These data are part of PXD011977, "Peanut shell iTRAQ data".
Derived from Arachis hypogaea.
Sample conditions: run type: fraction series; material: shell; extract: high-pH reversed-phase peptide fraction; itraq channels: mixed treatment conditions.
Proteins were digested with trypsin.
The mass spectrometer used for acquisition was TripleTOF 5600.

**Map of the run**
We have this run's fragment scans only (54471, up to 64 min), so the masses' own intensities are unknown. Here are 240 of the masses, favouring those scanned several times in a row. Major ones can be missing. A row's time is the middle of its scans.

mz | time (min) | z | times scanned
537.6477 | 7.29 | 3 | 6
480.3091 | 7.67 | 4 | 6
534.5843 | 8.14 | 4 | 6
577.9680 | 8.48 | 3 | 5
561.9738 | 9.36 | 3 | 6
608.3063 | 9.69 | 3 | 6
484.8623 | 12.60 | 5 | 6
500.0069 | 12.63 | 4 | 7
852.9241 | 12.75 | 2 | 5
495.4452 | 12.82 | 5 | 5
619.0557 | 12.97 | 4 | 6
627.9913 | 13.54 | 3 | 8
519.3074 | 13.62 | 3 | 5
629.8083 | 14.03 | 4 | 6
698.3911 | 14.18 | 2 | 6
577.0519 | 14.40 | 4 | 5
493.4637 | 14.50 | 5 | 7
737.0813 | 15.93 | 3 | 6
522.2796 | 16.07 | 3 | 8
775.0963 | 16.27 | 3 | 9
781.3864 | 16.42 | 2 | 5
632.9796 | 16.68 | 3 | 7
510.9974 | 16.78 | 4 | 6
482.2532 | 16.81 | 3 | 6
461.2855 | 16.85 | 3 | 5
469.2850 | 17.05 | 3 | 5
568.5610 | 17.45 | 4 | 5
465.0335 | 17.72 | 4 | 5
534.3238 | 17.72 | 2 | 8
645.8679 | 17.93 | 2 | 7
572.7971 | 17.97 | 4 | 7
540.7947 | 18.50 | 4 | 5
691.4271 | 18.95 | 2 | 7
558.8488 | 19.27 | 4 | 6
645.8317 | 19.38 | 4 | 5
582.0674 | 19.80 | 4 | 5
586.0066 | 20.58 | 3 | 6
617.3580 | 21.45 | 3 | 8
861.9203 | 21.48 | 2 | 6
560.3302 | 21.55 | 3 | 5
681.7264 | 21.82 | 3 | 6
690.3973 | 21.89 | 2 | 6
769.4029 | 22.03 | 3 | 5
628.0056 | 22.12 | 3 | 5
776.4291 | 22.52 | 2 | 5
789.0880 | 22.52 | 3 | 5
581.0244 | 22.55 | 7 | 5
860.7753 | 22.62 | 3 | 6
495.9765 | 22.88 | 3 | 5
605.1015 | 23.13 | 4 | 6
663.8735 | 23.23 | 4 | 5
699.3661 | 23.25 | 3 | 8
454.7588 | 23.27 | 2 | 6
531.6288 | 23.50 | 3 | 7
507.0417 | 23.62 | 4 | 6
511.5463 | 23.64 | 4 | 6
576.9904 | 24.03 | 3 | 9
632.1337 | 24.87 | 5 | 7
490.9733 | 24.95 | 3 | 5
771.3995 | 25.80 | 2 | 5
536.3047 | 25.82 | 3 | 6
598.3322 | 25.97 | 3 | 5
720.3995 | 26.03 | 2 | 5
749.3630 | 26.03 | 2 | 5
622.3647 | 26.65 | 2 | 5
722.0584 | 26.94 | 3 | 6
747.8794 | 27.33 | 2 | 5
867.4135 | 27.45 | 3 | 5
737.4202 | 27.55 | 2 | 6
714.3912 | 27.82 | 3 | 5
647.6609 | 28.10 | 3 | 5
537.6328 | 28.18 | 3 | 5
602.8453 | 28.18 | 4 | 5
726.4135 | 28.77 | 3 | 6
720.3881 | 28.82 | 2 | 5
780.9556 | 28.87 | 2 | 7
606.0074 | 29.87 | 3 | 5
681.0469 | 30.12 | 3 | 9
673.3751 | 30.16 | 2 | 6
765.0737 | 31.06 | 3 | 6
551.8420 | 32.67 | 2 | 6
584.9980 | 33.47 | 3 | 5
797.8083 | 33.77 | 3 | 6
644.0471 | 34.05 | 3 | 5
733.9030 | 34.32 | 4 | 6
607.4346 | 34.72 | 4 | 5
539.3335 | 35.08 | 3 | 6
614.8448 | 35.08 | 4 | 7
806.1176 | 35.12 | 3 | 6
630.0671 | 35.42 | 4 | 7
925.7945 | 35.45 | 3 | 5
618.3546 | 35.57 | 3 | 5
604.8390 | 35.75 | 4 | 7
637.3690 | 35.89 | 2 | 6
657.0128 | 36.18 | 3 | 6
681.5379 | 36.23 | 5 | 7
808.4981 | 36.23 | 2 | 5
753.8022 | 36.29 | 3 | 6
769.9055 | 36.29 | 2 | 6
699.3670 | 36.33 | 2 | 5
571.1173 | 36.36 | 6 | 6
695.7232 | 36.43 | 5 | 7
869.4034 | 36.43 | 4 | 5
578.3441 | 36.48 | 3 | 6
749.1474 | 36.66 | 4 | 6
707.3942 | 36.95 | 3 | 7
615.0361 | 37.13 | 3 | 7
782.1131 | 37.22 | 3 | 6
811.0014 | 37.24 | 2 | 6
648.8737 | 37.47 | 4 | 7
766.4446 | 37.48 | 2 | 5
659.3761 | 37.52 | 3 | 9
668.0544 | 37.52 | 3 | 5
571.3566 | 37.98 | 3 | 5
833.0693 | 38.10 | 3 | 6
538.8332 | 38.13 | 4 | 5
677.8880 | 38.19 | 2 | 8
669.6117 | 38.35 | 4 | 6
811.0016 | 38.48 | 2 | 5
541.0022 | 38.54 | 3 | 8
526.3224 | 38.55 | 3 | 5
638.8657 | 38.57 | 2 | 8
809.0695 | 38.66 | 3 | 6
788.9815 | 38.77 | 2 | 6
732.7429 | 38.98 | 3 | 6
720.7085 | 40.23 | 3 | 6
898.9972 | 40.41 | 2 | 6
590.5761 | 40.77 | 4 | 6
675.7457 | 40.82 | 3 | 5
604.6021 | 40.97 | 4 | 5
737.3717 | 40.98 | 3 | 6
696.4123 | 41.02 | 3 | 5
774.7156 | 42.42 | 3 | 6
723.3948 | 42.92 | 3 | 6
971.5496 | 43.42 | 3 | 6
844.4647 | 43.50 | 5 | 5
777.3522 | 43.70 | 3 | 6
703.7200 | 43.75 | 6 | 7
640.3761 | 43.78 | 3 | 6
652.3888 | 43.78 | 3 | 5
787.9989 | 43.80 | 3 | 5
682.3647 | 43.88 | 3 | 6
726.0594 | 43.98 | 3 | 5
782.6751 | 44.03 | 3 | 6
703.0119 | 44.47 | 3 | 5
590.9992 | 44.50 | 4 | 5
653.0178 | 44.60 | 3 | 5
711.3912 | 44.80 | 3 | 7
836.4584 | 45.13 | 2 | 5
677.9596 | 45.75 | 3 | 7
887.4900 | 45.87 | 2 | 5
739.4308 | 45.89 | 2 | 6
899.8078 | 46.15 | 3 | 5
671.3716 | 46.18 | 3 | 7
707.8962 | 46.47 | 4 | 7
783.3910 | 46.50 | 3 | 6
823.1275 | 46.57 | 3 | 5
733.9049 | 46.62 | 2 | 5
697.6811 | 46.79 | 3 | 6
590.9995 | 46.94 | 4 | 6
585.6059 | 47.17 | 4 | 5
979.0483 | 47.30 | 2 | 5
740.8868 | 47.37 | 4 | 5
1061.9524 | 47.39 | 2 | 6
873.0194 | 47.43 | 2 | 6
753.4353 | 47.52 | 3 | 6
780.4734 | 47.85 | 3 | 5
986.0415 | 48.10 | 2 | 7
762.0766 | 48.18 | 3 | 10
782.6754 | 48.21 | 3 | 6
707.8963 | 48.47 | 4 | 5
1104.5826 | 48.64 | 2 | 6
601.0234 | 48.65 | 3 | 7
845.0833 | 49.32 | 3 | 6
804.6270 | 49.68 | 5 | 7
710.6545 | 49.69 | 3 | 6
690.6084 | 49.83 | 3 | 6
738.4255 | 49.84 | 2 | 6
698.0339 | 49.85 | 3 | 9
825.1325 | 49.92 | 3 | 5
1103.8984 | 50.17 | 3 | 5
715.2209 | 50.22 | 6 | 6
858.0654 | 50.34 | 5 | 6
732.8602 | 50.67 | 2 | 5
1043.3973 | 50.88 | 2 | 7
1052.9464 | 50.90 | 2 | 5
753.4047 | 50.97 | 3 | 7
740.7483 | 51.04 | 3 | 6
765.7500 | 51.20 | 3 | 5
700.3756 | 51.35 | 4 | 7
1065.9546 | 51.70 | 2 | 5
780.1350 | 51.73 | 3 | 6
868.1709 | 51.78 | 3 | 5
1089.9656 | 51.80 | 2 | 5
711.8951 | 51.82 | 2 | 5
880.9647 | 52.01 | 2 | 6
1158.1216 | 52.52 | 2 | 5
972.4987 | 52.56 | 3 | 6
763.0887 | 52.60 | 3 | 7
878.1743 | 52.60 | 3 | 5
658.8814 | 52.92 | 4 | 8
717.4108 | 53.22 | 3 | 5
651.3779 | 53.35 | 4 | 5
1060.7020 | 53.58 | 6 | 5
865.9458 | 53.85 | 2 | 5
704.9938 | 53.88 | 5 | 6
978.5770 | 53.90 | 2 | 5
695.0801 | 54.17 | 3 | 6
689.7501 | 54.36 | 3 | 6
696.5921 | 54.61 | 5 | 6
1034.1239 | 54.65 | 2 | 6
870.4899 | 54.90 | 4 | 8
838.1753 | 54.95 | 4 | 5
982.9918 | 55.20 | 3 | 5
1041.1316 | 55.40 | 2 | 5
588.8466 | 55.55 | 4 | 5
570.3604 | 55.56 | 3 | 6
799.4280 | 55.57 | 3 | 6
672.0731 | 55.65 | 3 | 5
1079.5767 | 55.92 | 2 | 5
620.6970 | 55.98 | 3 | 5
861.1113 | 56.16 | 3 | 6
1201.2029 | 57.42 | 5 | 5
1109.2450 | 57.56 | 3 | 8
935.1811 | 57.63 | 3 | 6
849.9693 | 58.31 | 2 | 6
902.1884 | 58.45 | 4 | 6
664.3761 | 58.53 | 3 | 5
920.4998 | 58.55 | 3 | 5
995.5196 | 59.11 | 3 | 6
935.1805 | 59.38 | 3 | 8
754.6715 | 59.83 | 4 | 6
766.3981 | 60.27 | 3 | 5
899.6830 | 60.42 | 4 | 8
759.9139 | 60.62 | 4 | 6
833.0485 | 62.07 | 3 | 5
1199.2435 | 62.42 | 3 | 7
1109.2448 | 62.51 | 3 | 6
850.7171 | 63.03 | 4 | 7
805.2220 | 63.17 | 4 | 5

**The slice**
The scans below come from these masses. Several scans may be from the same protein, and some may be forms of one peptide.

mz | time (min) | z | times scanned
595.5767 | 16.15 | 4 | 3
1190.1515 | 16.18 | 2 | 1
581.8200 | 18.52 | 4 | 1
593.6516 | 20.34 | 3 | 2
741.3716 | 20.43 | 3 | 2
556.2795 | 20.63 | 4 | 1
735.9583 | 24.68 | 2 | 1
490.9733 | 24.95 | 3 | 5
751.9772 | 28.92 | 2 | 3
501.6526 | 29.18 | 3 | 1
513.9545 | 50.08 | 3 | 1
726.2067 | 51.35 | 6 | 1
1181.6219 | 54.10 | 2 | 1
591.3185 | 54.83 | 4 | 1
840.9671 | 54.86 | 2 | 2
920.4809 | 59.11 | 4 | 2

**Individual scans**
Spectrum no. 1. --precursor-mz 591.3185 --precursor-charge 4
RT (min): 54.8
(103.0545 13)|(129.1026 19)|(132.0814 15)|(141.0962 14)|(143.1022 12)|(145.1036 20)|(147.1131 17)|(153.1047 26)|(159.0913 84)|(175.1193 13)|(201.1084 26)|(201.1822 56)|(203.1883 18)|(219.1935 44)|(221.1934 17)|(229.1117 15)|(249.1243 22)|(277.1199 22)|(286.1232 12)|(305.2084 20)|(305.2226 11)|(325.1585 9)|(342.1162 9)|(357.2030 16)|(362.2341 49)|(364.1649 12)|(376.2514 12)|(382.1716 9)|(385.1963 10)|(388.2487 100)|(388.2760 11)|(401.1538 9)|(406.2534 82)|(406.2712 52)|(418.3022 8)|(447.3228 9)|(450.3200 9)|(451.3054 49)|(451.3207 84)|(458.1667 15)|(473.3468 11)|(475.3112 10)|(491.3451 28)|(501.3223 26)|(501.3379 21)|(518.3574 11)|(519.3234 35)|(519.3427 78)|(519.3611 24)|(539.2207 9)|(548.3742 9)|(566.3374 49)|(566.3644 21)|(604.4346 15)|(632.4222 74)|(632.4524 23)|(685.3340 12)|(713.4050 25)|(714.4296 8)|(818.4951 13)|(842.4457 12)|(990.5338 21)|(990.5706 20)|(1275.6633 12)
Peptide candidates:
- [iTRAQ8plex]-TIIWNGPMGVFEFDK[iTRAQ8plex], 99%
Fragment matches: 451.3207 = y1; 566.3374 = y2; 713.4050 = y3; 357.2030 = y3(2+); 842.4457 = y4; 406.2534 = b1; 519.3427 = b2; 632.4222 = b3; 818.4951 = b4; 501.3223 = b2-H2O; 491.3451 = a2; 604.4346 = a3; 159.0913 = immonium W; 305.2084 = intact tag

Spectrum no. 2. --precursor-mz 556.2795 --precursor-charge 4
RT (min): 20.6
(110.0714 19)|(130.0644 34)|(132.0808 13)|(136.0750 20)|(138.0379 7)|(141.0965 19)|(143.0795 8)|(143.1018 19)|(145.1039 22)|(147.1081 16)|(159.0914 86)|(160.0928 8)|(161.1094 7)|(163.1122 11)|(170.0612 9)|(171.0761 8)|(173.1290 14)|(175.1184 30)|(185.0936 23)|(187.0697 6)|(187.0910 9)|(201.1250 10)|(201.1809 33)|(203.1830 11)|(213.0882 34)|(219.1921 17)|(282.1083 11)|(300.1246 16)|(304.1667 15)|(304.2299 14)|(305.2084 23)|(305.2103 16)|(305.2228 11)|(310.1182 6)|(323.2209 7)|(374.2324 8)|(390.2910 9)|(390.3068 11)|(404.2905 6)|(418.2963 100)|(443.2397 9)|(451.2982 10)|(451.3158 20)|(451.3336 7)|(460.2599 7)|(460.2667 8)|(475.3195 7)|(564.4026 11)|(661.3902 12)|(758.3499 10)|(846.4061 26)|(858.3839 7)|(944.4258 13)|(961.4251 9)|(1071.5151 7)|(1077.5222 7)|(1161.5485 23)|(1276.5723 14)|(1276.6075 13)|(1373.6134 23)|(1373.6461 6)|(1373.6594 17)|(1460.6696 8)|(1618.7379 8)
Peptide candidates:
- [iTRAQ8plex]-IWGTSPDSIDAAEDRER, 99%
Fragment matches: 175.1184 = y1; 304.1667 = y2; 460.2599 = y3; 846.4061 = y7; 961.4251 = y8; 1161.5485 = y10; 1276.5723 = y11; 1373.6134 = y12; 1460.6696 = y13; 1618.7379 = y15; 418.2963 = b1; 661.3902 = b3; 443.2397 = y3-NH3; 758.3499 = y6-NH3; 390.3068 = a1; 159.0914 = immonium W; 305.2103 = intact tag; 160.0928 = immonium W iso1

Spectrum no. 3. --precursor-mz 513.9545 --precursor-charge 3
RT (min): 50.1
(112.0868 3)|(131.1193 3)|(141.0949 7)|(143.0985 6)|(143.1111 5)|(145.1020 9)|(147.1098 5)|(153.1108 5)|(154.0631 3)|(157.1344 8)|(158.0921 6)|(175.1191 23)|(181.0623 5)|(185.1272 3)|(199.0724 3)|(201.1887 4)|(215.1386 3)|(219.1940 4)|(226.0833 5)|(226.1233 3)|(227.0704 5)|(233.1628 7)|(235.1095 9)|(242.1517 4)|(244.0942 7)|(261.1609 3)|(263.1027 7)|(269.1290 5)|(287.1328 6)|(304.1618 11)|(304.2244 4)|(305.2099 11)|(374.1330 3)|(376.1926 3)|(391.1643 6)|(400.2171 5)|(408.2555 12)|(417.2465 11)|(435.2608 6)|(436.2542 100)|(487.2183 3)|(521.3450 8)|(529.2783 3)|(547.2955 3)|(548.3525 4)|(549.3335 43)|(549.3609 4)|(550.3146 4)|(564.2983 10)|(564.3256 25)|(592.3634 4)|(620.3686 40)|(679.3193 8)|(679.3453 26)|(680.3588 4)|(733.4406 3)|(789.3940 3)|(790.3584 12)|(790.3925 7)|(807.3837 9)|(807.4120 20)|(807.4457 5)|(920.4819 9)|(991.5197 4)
Peptide candidates:
- [iTRAQ8plex]-MIALQDFIER, 99%
Fragment matches: 175.1191 = y1; 304.1618 = y2; 417.2465 = y3; 679.3453 = y5; 807.4120 = y6; 920.4819 = y7; 991.5197 = y8; 436.2542 = b1; 549.3335 = b2; 620.3686 = b3; 158.0921 = y1-NH3; 287.1328 = y2-NH3; 400.2171 = y3-NH3; 547.2955 = y4-NH3; 789.3940 = y6-H2O; 408.2555 = a1; 521.3450 = a2; 157.1344 = int IA-CO; 185.1272 = int IA; 233.1628 = int FI-CO; 235.1095 = int DF-CO; 242.1517 = int LQ; 244.0942 = int QD; 261.1609 = int FI; 263.1027 = int DF; 391.1643 = int QDF; 112.0868 = immonium R-NH3

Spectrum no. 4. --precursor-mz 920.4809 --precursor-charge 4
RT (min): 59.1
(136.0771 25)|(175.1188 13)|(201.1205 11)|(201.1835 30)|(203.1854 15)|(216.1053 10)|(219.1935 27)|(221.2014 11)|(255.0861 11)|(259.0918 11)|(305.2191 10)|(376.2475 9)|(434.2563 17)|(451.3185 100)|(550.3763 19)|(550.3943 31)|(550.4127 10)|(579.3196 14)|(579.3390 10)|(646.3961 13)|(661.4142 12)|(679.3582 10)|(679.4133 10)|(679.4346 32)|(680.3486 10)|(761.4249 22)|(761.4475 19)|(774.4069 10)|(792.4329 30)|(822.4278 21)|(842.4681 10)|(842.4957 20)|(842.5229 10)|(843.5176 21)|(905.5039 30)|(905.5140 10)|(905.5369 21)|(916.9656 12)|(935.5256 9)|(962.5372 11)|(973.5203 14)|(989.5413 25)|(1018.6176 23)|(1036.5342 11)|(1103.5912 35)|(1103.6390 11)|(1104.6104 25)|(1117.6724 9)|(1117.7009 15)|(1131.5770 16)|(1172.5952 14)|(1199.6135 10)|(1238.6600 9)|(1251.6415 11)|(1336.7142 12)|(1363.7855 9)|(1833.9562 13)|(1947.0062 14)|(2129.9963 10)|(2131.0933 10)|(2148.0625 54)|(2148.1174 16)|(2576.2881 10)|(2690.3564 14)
Peptide candidates:
- [iTRAQ8plex]-ELVDVENFLMSHNLSDLTNVDFYEVK[iTRAQ8plex], 98%
Fragment matches: 451.3185 = y1; 550.3943 = y2; 679.4346 = y3; 842.4957 = y4; 2576.2881 = y19; 434.2563 = b1; 646.3961 = b3; 761.4249 = b4; 989.5413 = b6; 1103.5912 = b7; 916.9656 = b13(2+); 973.5203 = b14(2+); 2148.0625 = b16; 2690.3564 = b21; 661.4142 = y3-H2O; 1172.5952 = b18-H2O(2+); 136.0771 = immonium Y
Further peaks fit a co-eluting peptide: [iTRAQ8plex]-ATSDLLLVQSDLYTLQDGFVTR, charge 3, m/z 920.50; its peaks: 175.1188 = y1; 679.3582 = b4; 1018.6176 = b7; 1117.6724 = b8; 1199.6135 = y10

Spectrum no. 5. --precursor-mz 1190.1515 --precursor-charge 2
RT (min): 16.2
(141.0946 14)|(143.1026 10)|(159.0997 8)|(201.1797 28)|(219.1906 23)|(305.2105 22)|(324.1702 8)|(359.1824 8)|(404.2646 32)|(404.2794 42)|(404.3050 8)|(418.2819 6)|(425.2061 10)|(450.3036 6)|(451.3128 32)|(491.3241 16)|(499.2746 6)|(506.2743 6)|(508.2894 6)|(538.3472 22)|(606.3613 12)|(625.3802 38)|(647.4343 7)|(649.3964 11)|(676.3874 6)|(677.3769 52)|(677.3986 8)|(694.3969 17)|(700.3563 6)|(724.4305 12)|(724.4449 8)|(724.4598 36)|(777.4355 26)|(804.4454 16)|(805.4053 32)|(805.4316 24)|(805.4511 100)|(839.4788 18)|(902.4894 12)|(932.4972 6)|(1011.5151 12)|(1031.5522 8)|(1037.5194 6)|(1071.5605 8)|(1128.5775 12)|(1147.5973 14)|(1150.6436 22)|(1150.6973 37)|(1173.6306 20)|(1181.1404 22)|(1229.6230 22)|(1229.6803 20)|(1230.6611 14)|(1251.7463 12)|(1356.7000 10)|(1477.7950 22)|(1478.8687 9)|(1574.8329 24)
Peptide candidates:
- [iTRAQ8plex]-VSGEQPPETPTIDVSSK[iTRAQ8plex], 99%
Fragment matches: 451.3128 = y1; 538.3472 = y2; 625.3802 = y3; 724.4449 = y4; 839.4788 = y5; 1150.6436 = y8; 1477.7950 = y11; 1574.8329 = y12; 404.2794 = b1; 677.3769 = b4; 805.4316 = b5; 902.4894 = b6; 1128.5775 = b8; 1229.6230 = b9; 777.4355 = a5; 1181.1404 = precursor-H2O(2+); 305.2105 = intact tag

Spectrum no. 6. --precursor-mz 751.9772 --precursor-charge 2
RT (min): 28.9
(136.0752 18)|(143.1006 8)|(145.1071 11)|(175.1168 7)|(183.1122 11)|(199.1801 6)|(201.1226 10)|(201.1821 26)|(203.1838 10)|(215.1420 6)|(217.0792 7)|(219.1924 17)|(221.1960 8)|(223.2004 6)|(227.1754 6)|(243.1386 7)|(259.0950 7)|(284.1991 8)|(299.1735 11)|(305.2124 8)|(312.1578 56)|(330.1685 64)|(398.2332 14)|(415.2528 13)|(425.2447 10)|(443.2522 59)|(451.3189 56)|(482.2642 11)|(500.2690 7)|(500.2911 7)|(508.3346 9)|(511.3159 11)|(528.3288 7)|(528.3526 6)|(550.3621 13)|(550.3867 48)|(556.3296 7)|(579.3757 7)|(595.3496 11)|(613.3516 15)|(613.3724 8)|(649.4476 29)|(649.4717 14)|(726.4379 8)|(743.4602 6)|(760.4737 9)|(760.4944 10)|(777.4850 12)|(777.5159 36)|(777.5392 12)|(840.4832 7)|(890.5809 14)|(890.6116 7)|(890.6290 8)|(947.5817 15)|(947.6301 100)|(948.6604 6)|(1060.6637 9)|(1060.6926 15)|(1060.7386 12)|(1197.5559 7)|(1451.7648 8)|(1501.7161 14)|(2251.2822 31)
Peptide candidates:
- LSELIGIQVVK[iTRAQ8plex], 99%
Fragment matches: 451.3189 = y1; 550.3867 = y2; 649.4476 = y3; 777.5159 = y4; 890.6116 = y5; 947.6301 = y6; 1060.6926 = y7; 201.1226 = b2; 330.1685 = b3; 443.2522 = b4; 556.3296 = b5; 613.3516 = b6; 726.4379 = b7; 760.4944 = y4-NH3; 183.1122 = b2-H2O; 312.1578 = b3-H2O; 425.2447 = b4-H2O; 595.3496 = b6-H2O; 415.2528 = a4; 743.4602 = precursor-NH3(2+); 199.1801 = int LI-CO; 227.1754 = int LI; 284.1991 = int LIG; 299.1735 = int GIQ; 305.2124 = intact tag

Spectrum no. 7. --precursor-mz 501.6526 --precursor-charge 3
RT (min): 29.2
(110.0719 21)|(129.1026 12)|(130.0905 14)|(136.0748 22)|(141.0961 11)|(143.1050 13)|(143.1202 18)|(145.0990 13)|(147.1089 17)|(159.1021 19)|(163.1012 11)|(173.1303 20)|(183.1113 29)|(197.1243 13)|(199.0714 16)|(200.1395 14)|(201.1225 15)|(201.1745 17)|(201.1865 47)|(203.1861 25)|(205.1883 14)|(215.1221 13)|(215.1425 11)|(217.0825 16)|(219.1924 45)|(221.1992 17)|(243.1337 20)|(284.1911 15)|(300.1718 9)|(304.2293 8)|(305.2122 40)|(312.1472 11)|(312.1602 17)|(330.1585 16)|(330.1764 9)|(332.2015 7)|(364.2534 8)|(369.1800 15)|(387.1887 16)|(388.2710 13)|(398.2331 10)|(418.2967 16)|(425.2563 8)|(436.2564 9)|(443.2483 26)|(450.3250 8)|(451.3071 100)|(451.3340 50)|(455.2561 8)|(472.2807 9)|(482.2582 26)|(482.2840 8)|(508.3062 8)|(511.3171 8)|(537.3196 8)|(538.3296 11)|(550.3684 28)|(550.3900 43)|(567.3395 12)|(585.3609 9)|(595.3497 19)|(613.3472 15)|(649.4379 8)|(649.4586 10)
The same neutral mass as scan 6, at another charge and at about the same time. Recurring here: scan 6's b2, b4, b6, y2 and y3.
Peptide candidates:
- LSELIGIQVVK[iTRAQ8plex], 99%
Fragment matches: 550.3900 = y2; 649.4586 = y3; 201.1225 = b2; 443.2483 = b4; 613.3472 = b6; 183.1113 = b2-H2O; 312.1602 = b3-H2O; 538.3296 = b5-H2O; 595.3497 = b6-H2O; 173.1303 = a2; 585.3609 = a6; 305.2122 = intact tag

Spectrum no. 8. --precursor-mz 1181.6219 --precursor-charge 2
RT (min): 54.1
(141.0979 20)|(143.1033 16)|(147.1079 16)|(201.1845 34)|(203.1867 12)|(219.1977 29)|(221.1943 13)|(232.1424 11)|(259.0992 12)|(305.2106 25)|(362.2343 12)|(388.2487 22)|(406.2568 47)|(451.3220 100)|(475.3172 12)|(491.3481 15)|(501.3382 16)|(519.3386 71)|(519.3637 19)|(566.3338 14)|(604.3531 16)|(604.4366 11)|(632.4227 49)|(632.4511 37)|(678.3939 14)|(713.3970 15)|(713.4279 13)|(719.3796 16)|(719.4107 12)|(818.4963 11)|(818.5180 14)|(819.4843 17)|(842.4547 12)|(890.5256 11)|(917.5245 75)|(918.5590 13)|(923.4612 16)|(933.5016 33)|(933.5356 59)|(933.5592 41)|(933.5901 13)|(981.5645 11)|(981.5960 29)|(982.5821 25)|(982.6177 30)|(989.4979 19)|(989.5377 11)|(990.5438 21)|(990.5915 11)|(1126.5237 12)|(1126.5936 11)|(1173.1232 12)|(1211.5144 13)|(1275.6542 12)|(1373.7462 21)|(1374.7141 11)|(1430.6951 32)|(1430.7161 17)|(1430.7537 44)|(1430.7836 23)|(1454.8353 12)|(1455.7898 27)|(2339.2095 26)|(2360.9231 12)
Same neutral mass as scan 1, at another charge. The peaks in common include scan 1's b1, b2, b3, y1, y2, y3 and y4.
Peptide candidates:
- [iTRAQ8plex]-TIIWNGPMGVFEFDK[iTRAQ8plex], 90%
Fragment matches: 451.3220 = y1; 566.3338 = y2; 713.3970 = y3; 842.4547 = y4; 989.5377 = y5; 1430.7161 = y10; 406.2568 = b1; 519.3386 = b2; 632.4227 = b3; 818.5180 = b4; 1373.7462 = b10; 501.3382 = b2-H2O; 491.3481 = a2; 604.4366 = a3; 1173.1232 = precursor-NH3(2+); 305.2106 = intact tag

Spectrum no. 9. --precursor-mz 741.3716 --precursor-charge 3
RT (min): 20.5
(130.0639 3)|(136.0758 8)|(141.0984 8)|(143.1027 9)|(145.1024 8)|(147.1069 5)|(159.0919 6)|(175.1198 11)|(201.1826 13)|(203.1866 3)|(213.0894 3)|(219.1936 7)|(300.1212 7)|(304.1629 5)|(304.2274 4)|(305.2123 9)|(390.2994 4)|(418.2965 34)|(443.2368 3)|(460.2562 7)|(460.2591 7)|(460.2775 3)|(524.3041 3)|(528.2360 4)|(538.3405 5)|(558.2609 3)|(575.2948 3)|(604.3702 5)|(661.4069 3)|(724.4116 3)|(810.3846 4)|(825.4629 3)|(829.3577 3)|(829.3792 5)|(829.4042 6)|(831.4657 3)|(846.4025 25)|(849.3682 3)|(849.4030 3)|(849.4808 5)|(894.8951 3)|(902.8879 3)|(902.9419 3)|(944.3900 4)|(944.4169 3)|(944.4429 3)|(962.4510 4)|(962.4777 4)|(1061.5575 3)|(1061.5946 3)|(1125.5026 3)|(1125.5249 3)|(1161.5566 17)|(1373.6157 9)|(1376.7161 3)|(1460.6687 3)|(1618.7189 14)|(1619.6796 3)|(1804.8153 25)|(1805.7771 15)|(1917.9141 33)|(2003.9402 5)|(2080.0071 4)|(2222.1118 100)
Same neutral mass as scan 2, in a different charge state and at about the same time. Shared peaks include that scan's y1, y2, y3, y7, y10, y12, y13 and y15.
Peptide candidates:
- [iTRAQ8plex]-IWGTSPDSIDAAEDRER, 99%
Fragment matches: 175.1198 = y1; 304.1629 = y2; 460.2591 = y3; 575.2948 = y4; 846.4025 = y7; 1161.5566 = y10; 1373.6157 = y12; 1460.6687 = y13; 1618.7189 = y15; 1804.8153 = y16; 418.2965 = b1; 604.3702 = b2; 661.4069 = b3; 849.4808 = b5; 1061.5575 = b7; 1376.7161 = b10; 443.2368 = y3-NH3; 558.2609 = y4-NH3; 829.3792 = y7-NH3; 944.4169 = y8-NH3; 831.4657 = b5-H2O; 390.2994 = a1; 2222.1118 = precursor; 300.1212 = int SPD; 528.2360 = int PDSID; 159.0919 = immonium W; 305.2123 = intact tag

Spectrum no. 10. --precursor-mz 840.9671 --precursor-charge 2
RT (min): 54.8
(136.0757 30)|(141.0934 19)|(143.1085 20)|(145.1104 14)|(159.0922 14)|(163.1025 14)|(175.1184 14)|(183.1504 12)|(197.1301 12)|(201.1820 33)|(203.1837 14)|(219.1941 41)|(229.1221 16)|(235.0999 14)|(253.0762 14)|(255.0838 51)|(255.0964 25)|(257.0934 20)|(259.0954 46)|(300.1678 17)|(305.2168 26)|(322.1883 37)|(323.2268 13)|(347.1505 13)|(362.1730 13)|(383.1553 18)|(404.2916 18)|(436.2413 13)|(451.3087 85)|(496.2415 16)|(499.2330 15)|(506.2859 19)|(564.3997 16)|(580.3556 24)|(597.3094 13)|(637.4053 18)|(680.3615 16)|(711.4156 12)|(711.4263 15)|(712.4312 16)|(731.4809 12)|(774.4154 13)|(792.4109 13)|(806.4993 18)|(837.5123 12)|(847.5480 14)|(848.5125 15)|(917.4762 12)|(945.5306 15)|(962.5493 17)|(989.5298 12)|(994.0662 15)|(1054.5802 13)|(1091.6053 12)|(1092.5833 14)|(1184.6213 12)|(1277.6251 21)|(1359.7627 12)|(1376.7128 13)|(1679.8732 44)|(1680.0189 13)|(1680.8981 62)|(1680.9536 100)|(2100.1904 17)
Peptide candidates:
- [iTRAQ8plex]-VADLAAQISADFR, 65%
Fragment matches: 175.1184 = y1; 322.1883 = y2; 1091.6053 = y10; 1277.6251 = y12; 1359.7627 = b11

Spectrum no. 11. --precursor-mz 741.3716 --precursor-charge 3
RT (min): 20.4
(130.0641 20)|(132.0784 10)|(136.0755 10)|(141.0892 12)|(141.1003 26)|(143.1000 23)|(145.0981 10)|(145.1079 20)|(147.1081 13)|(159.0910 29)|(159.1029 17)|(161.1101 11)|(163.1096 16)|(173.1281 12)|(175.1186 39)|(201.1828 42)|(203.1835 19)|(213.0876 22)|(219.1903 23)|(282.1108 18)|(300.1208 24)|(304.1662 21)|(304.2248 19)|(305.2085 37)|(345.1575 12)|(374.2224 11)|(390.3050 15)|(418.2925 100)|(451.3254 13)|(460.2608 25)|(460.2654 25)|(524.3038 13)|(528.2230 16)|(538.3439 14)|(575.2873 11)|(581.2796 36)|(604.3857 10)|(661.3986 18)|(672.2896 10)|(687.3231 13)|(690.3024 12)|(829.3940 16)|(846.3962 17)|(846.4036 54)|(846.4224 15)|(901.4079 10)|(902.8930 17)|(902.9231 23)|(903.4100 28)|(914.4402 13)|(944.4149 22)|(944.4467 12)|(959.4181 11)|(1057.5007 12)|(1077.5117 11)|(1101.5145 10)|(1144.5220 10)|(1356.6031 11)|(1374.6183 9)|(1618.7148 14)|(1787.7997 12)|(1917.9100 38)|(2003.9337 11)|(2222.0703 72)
Same precursor as scan 9 and at about the same time. Recurring here: that scan's b1, b3, y1, y2, y3, y4, y7 and y15.
Peptide candidates:
- [iTRAQ8plex]-IWGTSPDSIDAAEDRER, 99%
Fragment matches: 175.1186 = y1; 304.1662 = y2; 460.2608 = y3; 575.2873 = y4; 846.4036 = y7; 581.2796 = y10(2+); 687.3231 = y12(2+); 1618.7148 = y15; 902.9231 = y16(2+); 418.2925 = b1; 604.3857 = b2; 661.3986 = b3; 829.3940 = y7-NH3; 944.4149 = y8-NH3; 1057.5007 = y9-NH3; 1144.5220 = y10-NH3; 1356.6031 = y12-NH3; 1787.7997 = y16-NH3; 390.3050 = a1; 282.1108 = int SPD-H2O; 300.1208 = int SPD; 345.1575 = int WGT; 159.0910 = immonium W

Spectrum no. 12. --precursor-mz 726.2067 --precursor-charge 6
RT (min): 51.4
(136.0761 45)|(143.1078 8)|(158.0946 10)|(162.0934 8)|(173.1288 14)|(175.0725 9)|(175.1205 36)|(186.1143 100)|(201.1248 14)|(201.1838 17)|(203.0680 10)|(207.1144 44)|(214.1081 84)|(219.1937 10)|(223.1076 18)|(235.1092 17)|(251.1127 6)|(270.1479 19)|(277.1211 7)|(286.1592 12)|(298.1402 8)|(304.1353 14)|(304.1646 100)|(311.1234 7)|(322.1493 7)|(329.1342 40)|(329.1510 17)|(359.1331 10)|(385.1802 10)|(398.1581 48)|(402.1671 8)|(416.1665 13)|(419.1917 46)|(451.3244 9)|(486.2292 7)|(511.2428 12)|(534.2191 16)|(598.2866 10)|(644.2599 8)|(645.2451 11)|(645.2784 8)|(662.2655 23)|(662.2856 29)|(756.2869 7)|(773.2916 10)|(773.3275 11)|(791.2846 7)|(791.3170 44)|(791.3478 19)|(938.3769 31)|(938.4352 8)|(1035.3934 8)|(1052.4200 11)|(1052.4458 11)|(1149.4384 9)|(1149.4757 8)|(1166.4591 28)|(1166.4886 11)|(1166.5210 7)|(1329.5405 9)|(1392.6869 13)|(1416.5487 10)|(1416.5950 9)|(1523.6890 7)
Peptide candidates:
- [iTRAQ8plex]-MHEGRPHAGDMIAN[Deamidated]GDIQLMVITSSGDALDRIDGLALR as its M+1 isotope, 40%
- [iTRAQ8plex]-MHEGRPHAGDMIANGDIQLMVITSSGDALDRIDGLALR as its M+2 isotope, 15%
Fragment matches, taking the likeliest candidate: 175.1205 = y1; 1392.6869 = b10; 1523.6890 = b11; 158.0946 = y1-NH3

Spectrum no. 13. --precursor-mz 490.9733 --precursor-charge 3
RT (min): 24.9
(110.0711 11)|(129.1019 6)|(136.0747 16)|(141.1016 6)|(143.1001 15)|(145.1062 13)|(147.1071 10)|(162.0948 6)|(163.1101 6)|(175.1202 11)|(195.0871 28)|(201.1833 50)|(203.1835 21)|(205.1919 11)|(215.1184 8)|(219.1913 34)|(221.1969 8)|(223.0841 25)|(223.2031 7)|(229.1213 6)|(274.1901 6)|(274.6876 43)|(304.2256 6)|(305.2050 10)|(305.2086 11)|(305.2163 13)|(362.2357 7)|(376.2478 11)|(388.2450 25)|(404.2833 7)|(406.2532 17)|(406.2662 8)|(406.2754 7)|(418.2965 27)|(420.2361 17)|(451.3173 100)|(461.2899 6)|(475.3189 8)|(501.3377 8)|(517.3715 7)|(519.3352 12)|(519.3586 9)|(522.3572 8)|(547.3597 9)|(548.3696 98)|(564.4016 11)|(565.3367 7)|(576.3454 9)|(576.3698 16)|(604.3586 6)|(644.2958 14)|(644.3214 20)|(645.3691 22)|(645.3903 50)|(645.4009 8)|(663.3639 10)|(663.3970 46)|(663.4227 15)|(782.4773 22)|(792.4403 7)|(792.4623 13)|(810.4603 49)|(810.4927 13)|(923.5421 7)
Peptide candidates:
- [iTRAQ8plex]-TIGSFLPK[iTRAQ8plex], 99%
Fragment matches: 451.3173 = y1; 548.3696 = y2; 274.6876 = y2(2+); 406.2662 = b1; 519.3352 = b2; 576.3698 = b3; 663.3970 = b4; 810.4603 = b5; 923.5421 = b6; 501.3377 = b2-H2O; 645.3903 = b4-H2O; 792.4623 = b5-H2O

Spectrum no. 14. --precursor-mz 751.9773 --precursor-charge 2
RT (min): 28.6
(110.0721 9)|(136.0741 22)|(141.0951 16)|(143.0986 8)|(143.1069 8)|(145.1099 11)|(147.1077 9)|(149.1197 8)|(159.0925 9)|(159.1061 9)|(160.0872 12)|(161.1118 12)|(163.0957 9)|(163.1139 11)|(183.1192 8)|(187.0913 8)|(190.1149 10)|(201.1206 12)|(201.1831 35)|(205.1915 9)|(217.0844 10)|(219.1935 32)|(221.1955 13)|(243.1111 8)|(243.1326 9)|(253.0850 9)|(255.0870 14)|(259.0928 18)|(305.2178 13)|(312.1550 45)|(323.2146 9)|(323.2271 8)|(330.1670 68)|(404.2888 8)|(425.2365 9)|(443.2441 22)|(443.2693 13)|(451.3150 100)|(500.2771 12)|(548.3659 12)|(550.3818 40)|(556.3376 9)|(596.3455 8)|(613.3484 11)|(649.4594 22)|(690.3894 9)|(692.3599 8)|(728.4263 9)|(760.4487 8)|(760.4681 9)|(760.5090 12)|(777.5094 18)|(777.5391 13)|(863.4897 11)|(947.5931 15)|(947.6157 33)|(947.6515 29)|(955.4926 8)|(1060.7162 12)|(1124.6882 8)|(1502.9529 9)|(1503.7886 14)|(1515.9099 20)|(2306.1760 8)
Same precursor as scan 6 and at about the same time. Recurring here: scan 6's b5, b6, y1, y2, y3, y4, y6 and y7.
Peptide candidates:
- LSELIGIQVVK[iTRAQ8plex], 99%
Fragment matches: 451.3150 = y1; 550.3818 = y2; 649.4594 = y3; 777.5094 = y4; 947.6157 = y6; 1060.7162 = y7; 201.1206 = b2; 330.1670 = b3; 443.2441 = b4; 556.3376 = b5; 613.3484 = b6; 760.4681 = y4-NH3; 312.1550 = b3-H2O; 425.2365 = b4-H2O

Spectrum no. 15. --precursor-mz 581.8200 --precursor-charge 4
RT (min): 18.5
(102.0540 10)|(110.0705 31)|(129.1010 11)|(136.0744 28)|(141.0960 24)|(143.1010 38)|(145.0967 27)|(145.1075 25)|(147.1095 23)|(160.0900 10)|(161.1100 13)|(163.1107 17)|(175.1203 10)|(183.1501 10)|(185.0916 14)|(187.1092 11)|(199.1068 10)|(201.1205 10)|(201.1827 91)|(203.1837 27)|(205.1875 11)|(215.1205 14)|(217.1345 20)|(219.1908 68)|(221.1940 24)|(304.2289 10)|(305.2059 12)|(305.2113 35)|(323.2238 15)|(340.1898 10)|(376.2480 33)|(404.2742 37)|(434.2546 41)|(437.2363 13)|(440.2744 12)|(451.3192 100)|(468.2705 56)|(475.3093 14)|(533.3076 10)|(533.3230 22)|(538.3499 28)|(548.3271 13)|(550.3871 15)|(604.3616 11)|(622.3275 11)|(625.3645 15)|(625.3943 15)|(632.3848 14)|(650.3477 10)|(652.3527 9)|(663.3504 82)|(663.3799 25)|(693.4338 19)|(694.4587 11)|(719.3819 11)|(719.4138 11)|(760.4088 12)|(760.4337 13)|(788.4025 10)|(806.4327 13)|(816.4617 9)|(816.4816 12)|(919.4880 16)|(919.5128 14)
Peptide candidates:
- [iTRAQ8plex]-VSGDPPLENATVDVSSK[iTRAQ8plex] as its M+1 isotope, 55%
- [iTRAQ8plex]-VSGDPPLEN[Deamidated]ATVDVSSK[iTRAQ8plex], 20%
Fragment matches, taking the likeliest candidate: 451.3192 = y1; 538.3499 = y2; 625.3943 = y3; 404.2742 = b1; 548.3271 = b3; 663.3504 = b4; 760.4088 = b5; 437.2363 = int PPLE; 102.0540 = immonium E; 305.2113 = intact tag

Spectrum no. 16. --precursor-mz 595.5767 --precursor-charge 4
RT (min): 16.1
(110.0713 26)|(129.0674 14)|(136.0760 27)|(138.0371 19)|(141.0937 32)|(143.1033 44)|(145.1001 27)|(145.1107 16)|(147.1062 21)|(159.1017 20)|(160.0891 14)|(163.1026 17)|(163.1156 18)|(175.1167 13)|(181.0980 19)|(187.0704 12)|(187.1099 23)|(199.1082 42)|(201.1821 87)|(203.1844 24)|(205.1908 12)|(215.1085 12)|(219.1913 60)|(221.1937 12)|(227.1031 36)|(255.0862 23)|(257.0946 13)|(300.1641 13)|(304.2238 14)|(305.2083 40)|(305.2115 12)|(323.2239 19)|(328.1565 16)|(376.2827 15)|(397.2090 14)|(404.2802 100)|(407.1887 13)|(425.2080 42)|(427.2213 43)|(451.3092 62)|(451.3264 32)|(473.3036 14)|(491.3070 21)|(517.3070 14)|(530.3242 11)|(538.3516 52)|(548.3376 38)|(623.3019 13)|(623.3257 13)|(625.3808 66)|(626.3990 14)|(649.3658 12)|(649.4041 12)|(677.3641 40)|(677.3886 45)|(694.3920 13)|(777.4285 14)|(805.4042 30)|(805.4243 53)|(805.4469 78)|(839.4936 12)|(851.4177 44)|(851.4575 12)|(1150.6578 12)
The same neutral mass as scan 5, at another charge and at about the same time. The peaks in common include that scan's b1, b4, b5, y2, y3, y5 and y8.
Peptide candidates:
- [iTRAQ8plex]-VSGEQPPETPTIDVSSK[iTRAQ8plex], 99%
Fragment matches: 451.3264 = y1; 538.3516 = y2; 625.3808 = y3; 839.4936 = y5; 1150.6578 = y8; 404.2802 = b1; 491.3070 = b2; 548.3376 = b3; 677.3886 = b4; 805.4469 = b5; 473.3036 = b2-H2O; 530.3242 = b3-H2O; 376.2827 = a1; 425.2080 = int PPET; 427.2213 = int PTID; 623.3019 = int PPETPT; 305.2115 = intact tag

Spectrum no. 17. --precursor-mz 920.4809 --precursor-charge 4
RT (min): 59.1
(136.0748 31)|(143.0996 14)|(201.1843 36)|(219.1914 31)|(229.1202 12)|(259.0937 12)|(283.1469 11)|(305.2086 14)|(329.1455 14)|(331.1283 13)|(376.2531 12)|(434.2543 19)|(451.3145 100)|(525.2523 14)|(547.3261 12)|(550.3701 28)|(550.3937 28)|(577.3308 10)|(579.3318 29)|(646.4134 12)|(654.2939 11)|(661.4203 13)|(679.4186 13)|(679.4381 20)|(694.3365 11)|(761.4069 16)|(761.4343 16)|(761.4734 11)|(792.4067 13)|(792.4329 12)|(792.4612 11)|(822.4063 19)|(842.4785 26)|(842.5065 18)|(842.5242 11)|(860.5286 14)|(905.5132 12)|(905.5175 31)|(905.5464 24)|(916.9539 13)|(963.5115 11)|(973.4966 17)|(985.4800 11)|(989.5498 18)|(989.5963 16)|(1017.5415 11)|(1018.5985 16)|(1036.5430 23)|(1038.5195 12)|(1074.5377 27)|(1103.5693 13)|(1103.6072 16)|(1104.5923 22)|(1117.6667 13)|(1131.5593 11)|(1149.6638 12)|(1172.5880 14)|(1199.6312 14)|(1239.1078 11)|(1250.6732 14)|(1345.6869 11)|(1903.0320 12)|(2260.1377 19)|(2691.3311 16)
The same precursor as scan 4 and at about the same time. Recurring here: that scan's b4, b6, b7, b13(2+), y1, y2, y3 and y4.
Peptide candidates:
- [iTRAQ8plex]-ELVDVENFLMSHNLSDLTNVDFYEVK[iTRAQ8plex], 99%
Fragment matches: 451.3145 = y1; 550.3937 = y2; 679.4381 = y3; 842.5065 = y4; 1104.5923 = y6; 434.2543 = b1; 646.4134 = b3; 761.4343 = b4; 989.5498 = b6; 1103.6072 = b7; 1250.6732 = b8; 916.9539 = b13(2+); 973.4966 = b14(2+); 1074.5377 = b16(2+); 1345.6869 = b21(2+); 661.4203 = y3-H2O; 1172.5880 = b18-H2O(2+); 329.1455 = int NVD; 136.0748 = immonium Y

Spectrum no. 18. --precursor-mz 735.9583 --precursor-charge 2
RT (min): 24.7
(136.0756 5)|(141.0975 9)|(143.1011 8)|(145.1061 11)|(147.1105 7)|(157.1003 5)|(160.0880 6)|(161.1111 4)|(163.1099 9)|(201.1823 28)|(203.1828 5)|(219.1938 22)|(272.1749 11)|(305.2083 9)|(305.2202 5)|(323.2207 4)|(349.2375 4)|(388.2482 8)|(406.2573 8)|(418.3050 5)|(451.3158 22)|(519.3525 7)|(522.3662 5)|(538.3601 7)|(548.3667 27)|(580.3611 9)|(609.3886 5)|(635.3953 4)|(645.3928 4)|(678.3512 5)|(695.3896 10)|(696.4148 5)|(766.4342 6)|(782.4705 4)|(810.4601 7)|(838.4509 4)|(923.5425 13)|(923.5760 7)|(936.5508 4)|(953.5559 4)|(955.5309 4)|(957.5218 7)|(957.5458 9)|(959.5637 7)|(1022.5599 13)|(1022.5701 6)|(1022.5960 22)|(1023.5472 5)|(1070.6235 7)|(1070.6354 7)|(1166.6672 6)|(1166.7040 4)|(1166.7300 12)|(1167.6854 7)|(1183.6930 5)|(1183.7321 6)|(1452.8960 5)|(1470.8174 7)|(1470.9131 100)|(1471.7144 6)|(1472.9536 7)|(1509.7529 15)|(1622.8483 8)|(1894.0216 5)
Same neutral mass as scan 13, in a different charge state and at about the same time. Shared peaks include scan 13's b1, b5, b6, y1 and y2.
Peptide candidates:
- [iTRAQ8plex]-TIGSFLPK[iTRAQ8plex], 85%
Fragment matches: 451.3158 = y1; 548.3667 = y2; 406.2573 = b1; 810.4601 = b5; 923.5425 = b6; 782.4705 = a5; 305.2083 = intact tag

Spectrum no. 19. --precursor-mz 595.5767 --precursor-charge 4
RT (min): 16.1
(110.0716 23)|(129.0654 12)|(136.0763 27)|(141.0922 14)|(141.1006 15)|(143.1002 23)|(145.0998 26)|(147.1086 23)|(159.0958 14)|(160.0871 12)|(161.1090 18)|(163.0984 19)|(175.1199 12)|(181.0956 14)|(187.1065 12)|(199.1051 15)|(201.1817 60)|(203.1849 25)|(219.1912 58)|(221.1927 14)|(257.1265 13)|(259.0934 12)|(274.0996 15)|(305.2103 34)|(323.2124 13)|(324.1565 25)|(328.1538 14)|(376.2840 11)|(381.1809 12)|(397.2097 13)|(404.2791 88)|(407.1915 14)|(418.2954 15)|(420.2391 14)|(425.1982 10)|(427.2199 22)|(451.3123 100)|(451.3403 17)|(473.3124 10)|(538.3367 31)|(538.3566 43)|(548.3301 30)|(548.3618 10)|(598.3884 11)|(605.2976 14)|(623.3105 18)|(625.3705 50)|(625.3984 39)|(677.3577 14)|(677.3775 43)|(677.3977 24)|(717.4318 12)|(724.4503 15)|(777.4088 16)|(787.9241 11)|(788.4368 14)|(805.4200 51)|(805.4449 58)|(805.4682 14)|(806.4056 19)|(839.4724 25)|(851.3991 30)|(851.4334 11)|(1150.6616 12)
The same precursor as scan 16 and at about the same time. Recurring here: scan 16's b1, b3, b4, b5, y2, y3 and y8.
Peptide candidates:
- [iTRAQ8plex]-VSGEQPPETPTIDVSSK[iTRAQ8plex], 99%
Fragment matches: 451.3123 = y1; 538.3566 = y2; 625.3705 = y3; 724.4503 = y4; 839.4724 = y5; 420.2391 = y5(2+); 1150.6616 = y8; 787.9241 = y12(2+); 404.2791 = b1; 548.3301 = b3; 677.3775 = b4; 805.4449 = b5; 376.2840 = a1; 274.0996 = int SGE; 324.1565 = int PPE; 425.1982 = int PPET; 427.2199 = int PTID; 305.2103 = intact tag

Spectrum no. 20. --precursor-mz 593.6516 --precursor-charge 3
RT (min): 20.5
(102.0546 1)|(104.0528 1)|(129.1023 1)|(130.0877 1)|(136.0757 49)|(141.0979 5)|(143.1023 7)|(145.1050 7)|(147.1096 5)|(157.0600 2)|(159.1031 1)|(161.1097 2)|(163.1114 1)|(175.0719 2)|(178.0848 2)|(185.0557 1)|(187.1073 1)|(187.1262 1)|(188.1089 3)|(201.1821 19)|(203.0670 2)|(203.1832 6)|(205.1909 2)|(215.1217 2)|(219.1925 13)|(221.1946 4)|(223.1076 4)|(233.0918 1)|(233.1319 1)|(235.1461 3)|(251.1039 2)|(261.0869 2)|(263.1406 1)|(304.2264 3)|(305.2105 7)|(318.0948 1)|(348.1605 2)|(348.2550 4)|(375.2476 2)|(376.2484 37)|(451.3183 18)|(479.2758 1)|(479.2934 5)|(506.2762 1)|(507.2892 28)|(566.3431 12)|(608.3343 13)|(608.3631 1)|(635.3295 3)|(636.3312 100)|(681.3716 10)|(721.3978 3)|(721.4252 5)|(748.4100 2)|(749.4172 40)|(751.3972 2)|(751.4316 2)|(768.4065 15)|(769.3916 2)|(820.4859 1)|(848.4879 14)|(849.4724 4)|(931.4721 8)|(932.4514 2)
Peptide candidates:
- [iTRAQ8plex]-AMEIVYSDDK[iTRAQ8plex], 99%
Fragment matches: 451.3183 = y1; 566.3431 = y2; 681.3716 = y3; 768.4065 = y4; 931.4721 = y5; 376.2484 = b1; 507.2892 = b2; 636.3312 = b3; 749.4172 = b4; 848.4879 = b5; 348.2550 = a1; 479.2934 = a2; 608.3343 = a3; 721.4252 = a4; 820.4859 = a5; 175.0719 = int SD-CO; 185.0557 = int SD-H2O; 203.0670 = int SD; 223.1076 = int YS-CO; 233.0918 = int YS-H2O; 235.1461 = int VY-CO; 251.1039 = int YS; 263.1406 = int VY; 318.0948 = int SDD; 102.0546 = immonium E; 104.0528 = immonium M; 136.0757 = immonium Y; 305.2105 = intact tag

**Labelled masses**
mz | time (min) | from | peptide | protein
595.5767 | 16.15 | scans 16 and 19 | [iTRAQ8plex]-VSGEQPPETPTIDVSSK[iTRAQ8plex] | a variant or close relative of UDP-glucuronate decarboxylase (A0A445BW80)
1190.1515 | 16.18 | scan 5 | [iTRAQ8plex]-VSGEQPPETPTIDVSSK[iTRAQ8plex] | a variant or close relative of UDP-glucuronate decarboxylase (A0A445BW80)
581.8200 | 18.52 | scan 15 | [iTRAQ8plex]-VSGDPPLENATVDVSSK[iTRAQ8plex] as its M+1 isotope (uncertain) | UDP-glucuronate decarboxylase (A0A445BW80), if the peptide is right
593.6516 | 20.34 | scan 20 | [iTRAQ8plex]-AMEIVYSDDK[iTRAQ8plex] | Carbamoyl phosphate synthase arginine-specific large chain, chloroplastic (A0A445BW99)
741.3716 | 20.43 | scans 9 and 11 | [iTRAQ8plex]-IWGTSPDSIDAAEDRER | Carbamoyl phosphate synthase arginine-specific large chain, chloroplastic (A0A445BW99)
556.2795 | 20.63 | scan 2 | [iTRAQ8plex]-IWGTSPDSIDAAEDRER | Carbamoyl phosphate synthase arginine-specific large chain, chloroplastic (A0A445BW99)
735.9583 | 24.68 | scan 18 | [iTRAQ8plex]-TIGSFLPK[iTRAQ8plex] | UDP-glucuronate decarboxylase (A0A445BW80)
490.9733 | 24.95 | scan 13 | [iTRAQ8plex]-TIGSFLPK[iTRAQ8plex] | UDP-glucuronate decarboxylase (A0A445BW80)
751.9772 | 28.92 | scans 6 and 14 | LSELIGIQVVK[iTRAQ8plex] | Phosphoglycerate kinase (A0A444Y0K3)
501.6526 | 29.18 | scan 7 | LSELIGIQVVK[iTRAQ8plex] | Phosphoglycerate kinase (A0A444Y0K3)
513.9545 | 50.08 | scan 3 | [iTRAQ8plex]-MIALQDFIER | Carbamoyl phosphate synthase arginine-specific large chain, chloroplastic (A0A445BW99)
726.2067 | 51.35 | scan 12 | [iTRAQ8plex]-MHEGRPHAGDMIAN[Deamidated]GDIQLMVITSSGDALDRIDGLALR as its M+1 isotope (only a guess) | Carbamoyl phosphate synthase arginine-specific large chain, chloroplastic (A0A445BW99), if the peptide is right
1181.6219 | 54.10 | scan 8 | [iTRAQ8plex]-TIIWNGPMGVFEFDK[iTRAQ8plex] | Phosphoglycerate kinase (A0A444Y0K3)
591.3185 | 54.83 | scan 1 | [iTRAQ8plex]-TIIWNGPMGVFEFDK[iTRAQ8plex] | Phosphoglycerate kinase (A0A444Y0K3)
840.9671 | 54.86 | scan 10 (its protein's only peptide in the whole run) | [iTRAQ8plex]-VADLAAQISADFR (uncertain) | Hypoxanthine phosphoribosyltransferase (B4UWA8), if the peptide is right (rests on one peptide)
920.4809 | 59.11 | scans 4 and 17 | [iTRAQ8plex]-ELVDVENFLMSHNLSDLTNVDFYEVK[iTRAQ8plex] | Carbamoyl phosphate synthase arginine-specific large chain, chloroplastic (A0A445BW99)

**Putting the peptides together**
- Scans 1, 6, 7, 8 and 14: 2 peptides of Phosphoglycerate kinase (Ahy_B08g090730, A0A444Y0K3). These scans cover residues 166-176 and 399-413 of its 488 residues.
- Scans 2, 3, 4, 9, 11, 17 and 20: 4 peptides of Carbamoyl phosphate synthase arginine-specific large chain, chloroplastic (Ahy_A08g039279, A0A445BW99). These scans cover residues 557-582, 762-778, 825-834 and 1168-1177 of its 1179 residues. Scan 12 may belong here too.
- Scans 5, 13, 16, 18 and 19: 2 peptides of UDP-glucuronate decarboxylase (Ahy_A08g039409, A0A445BW80) or of its close relatives. Scan 15 may belong here too.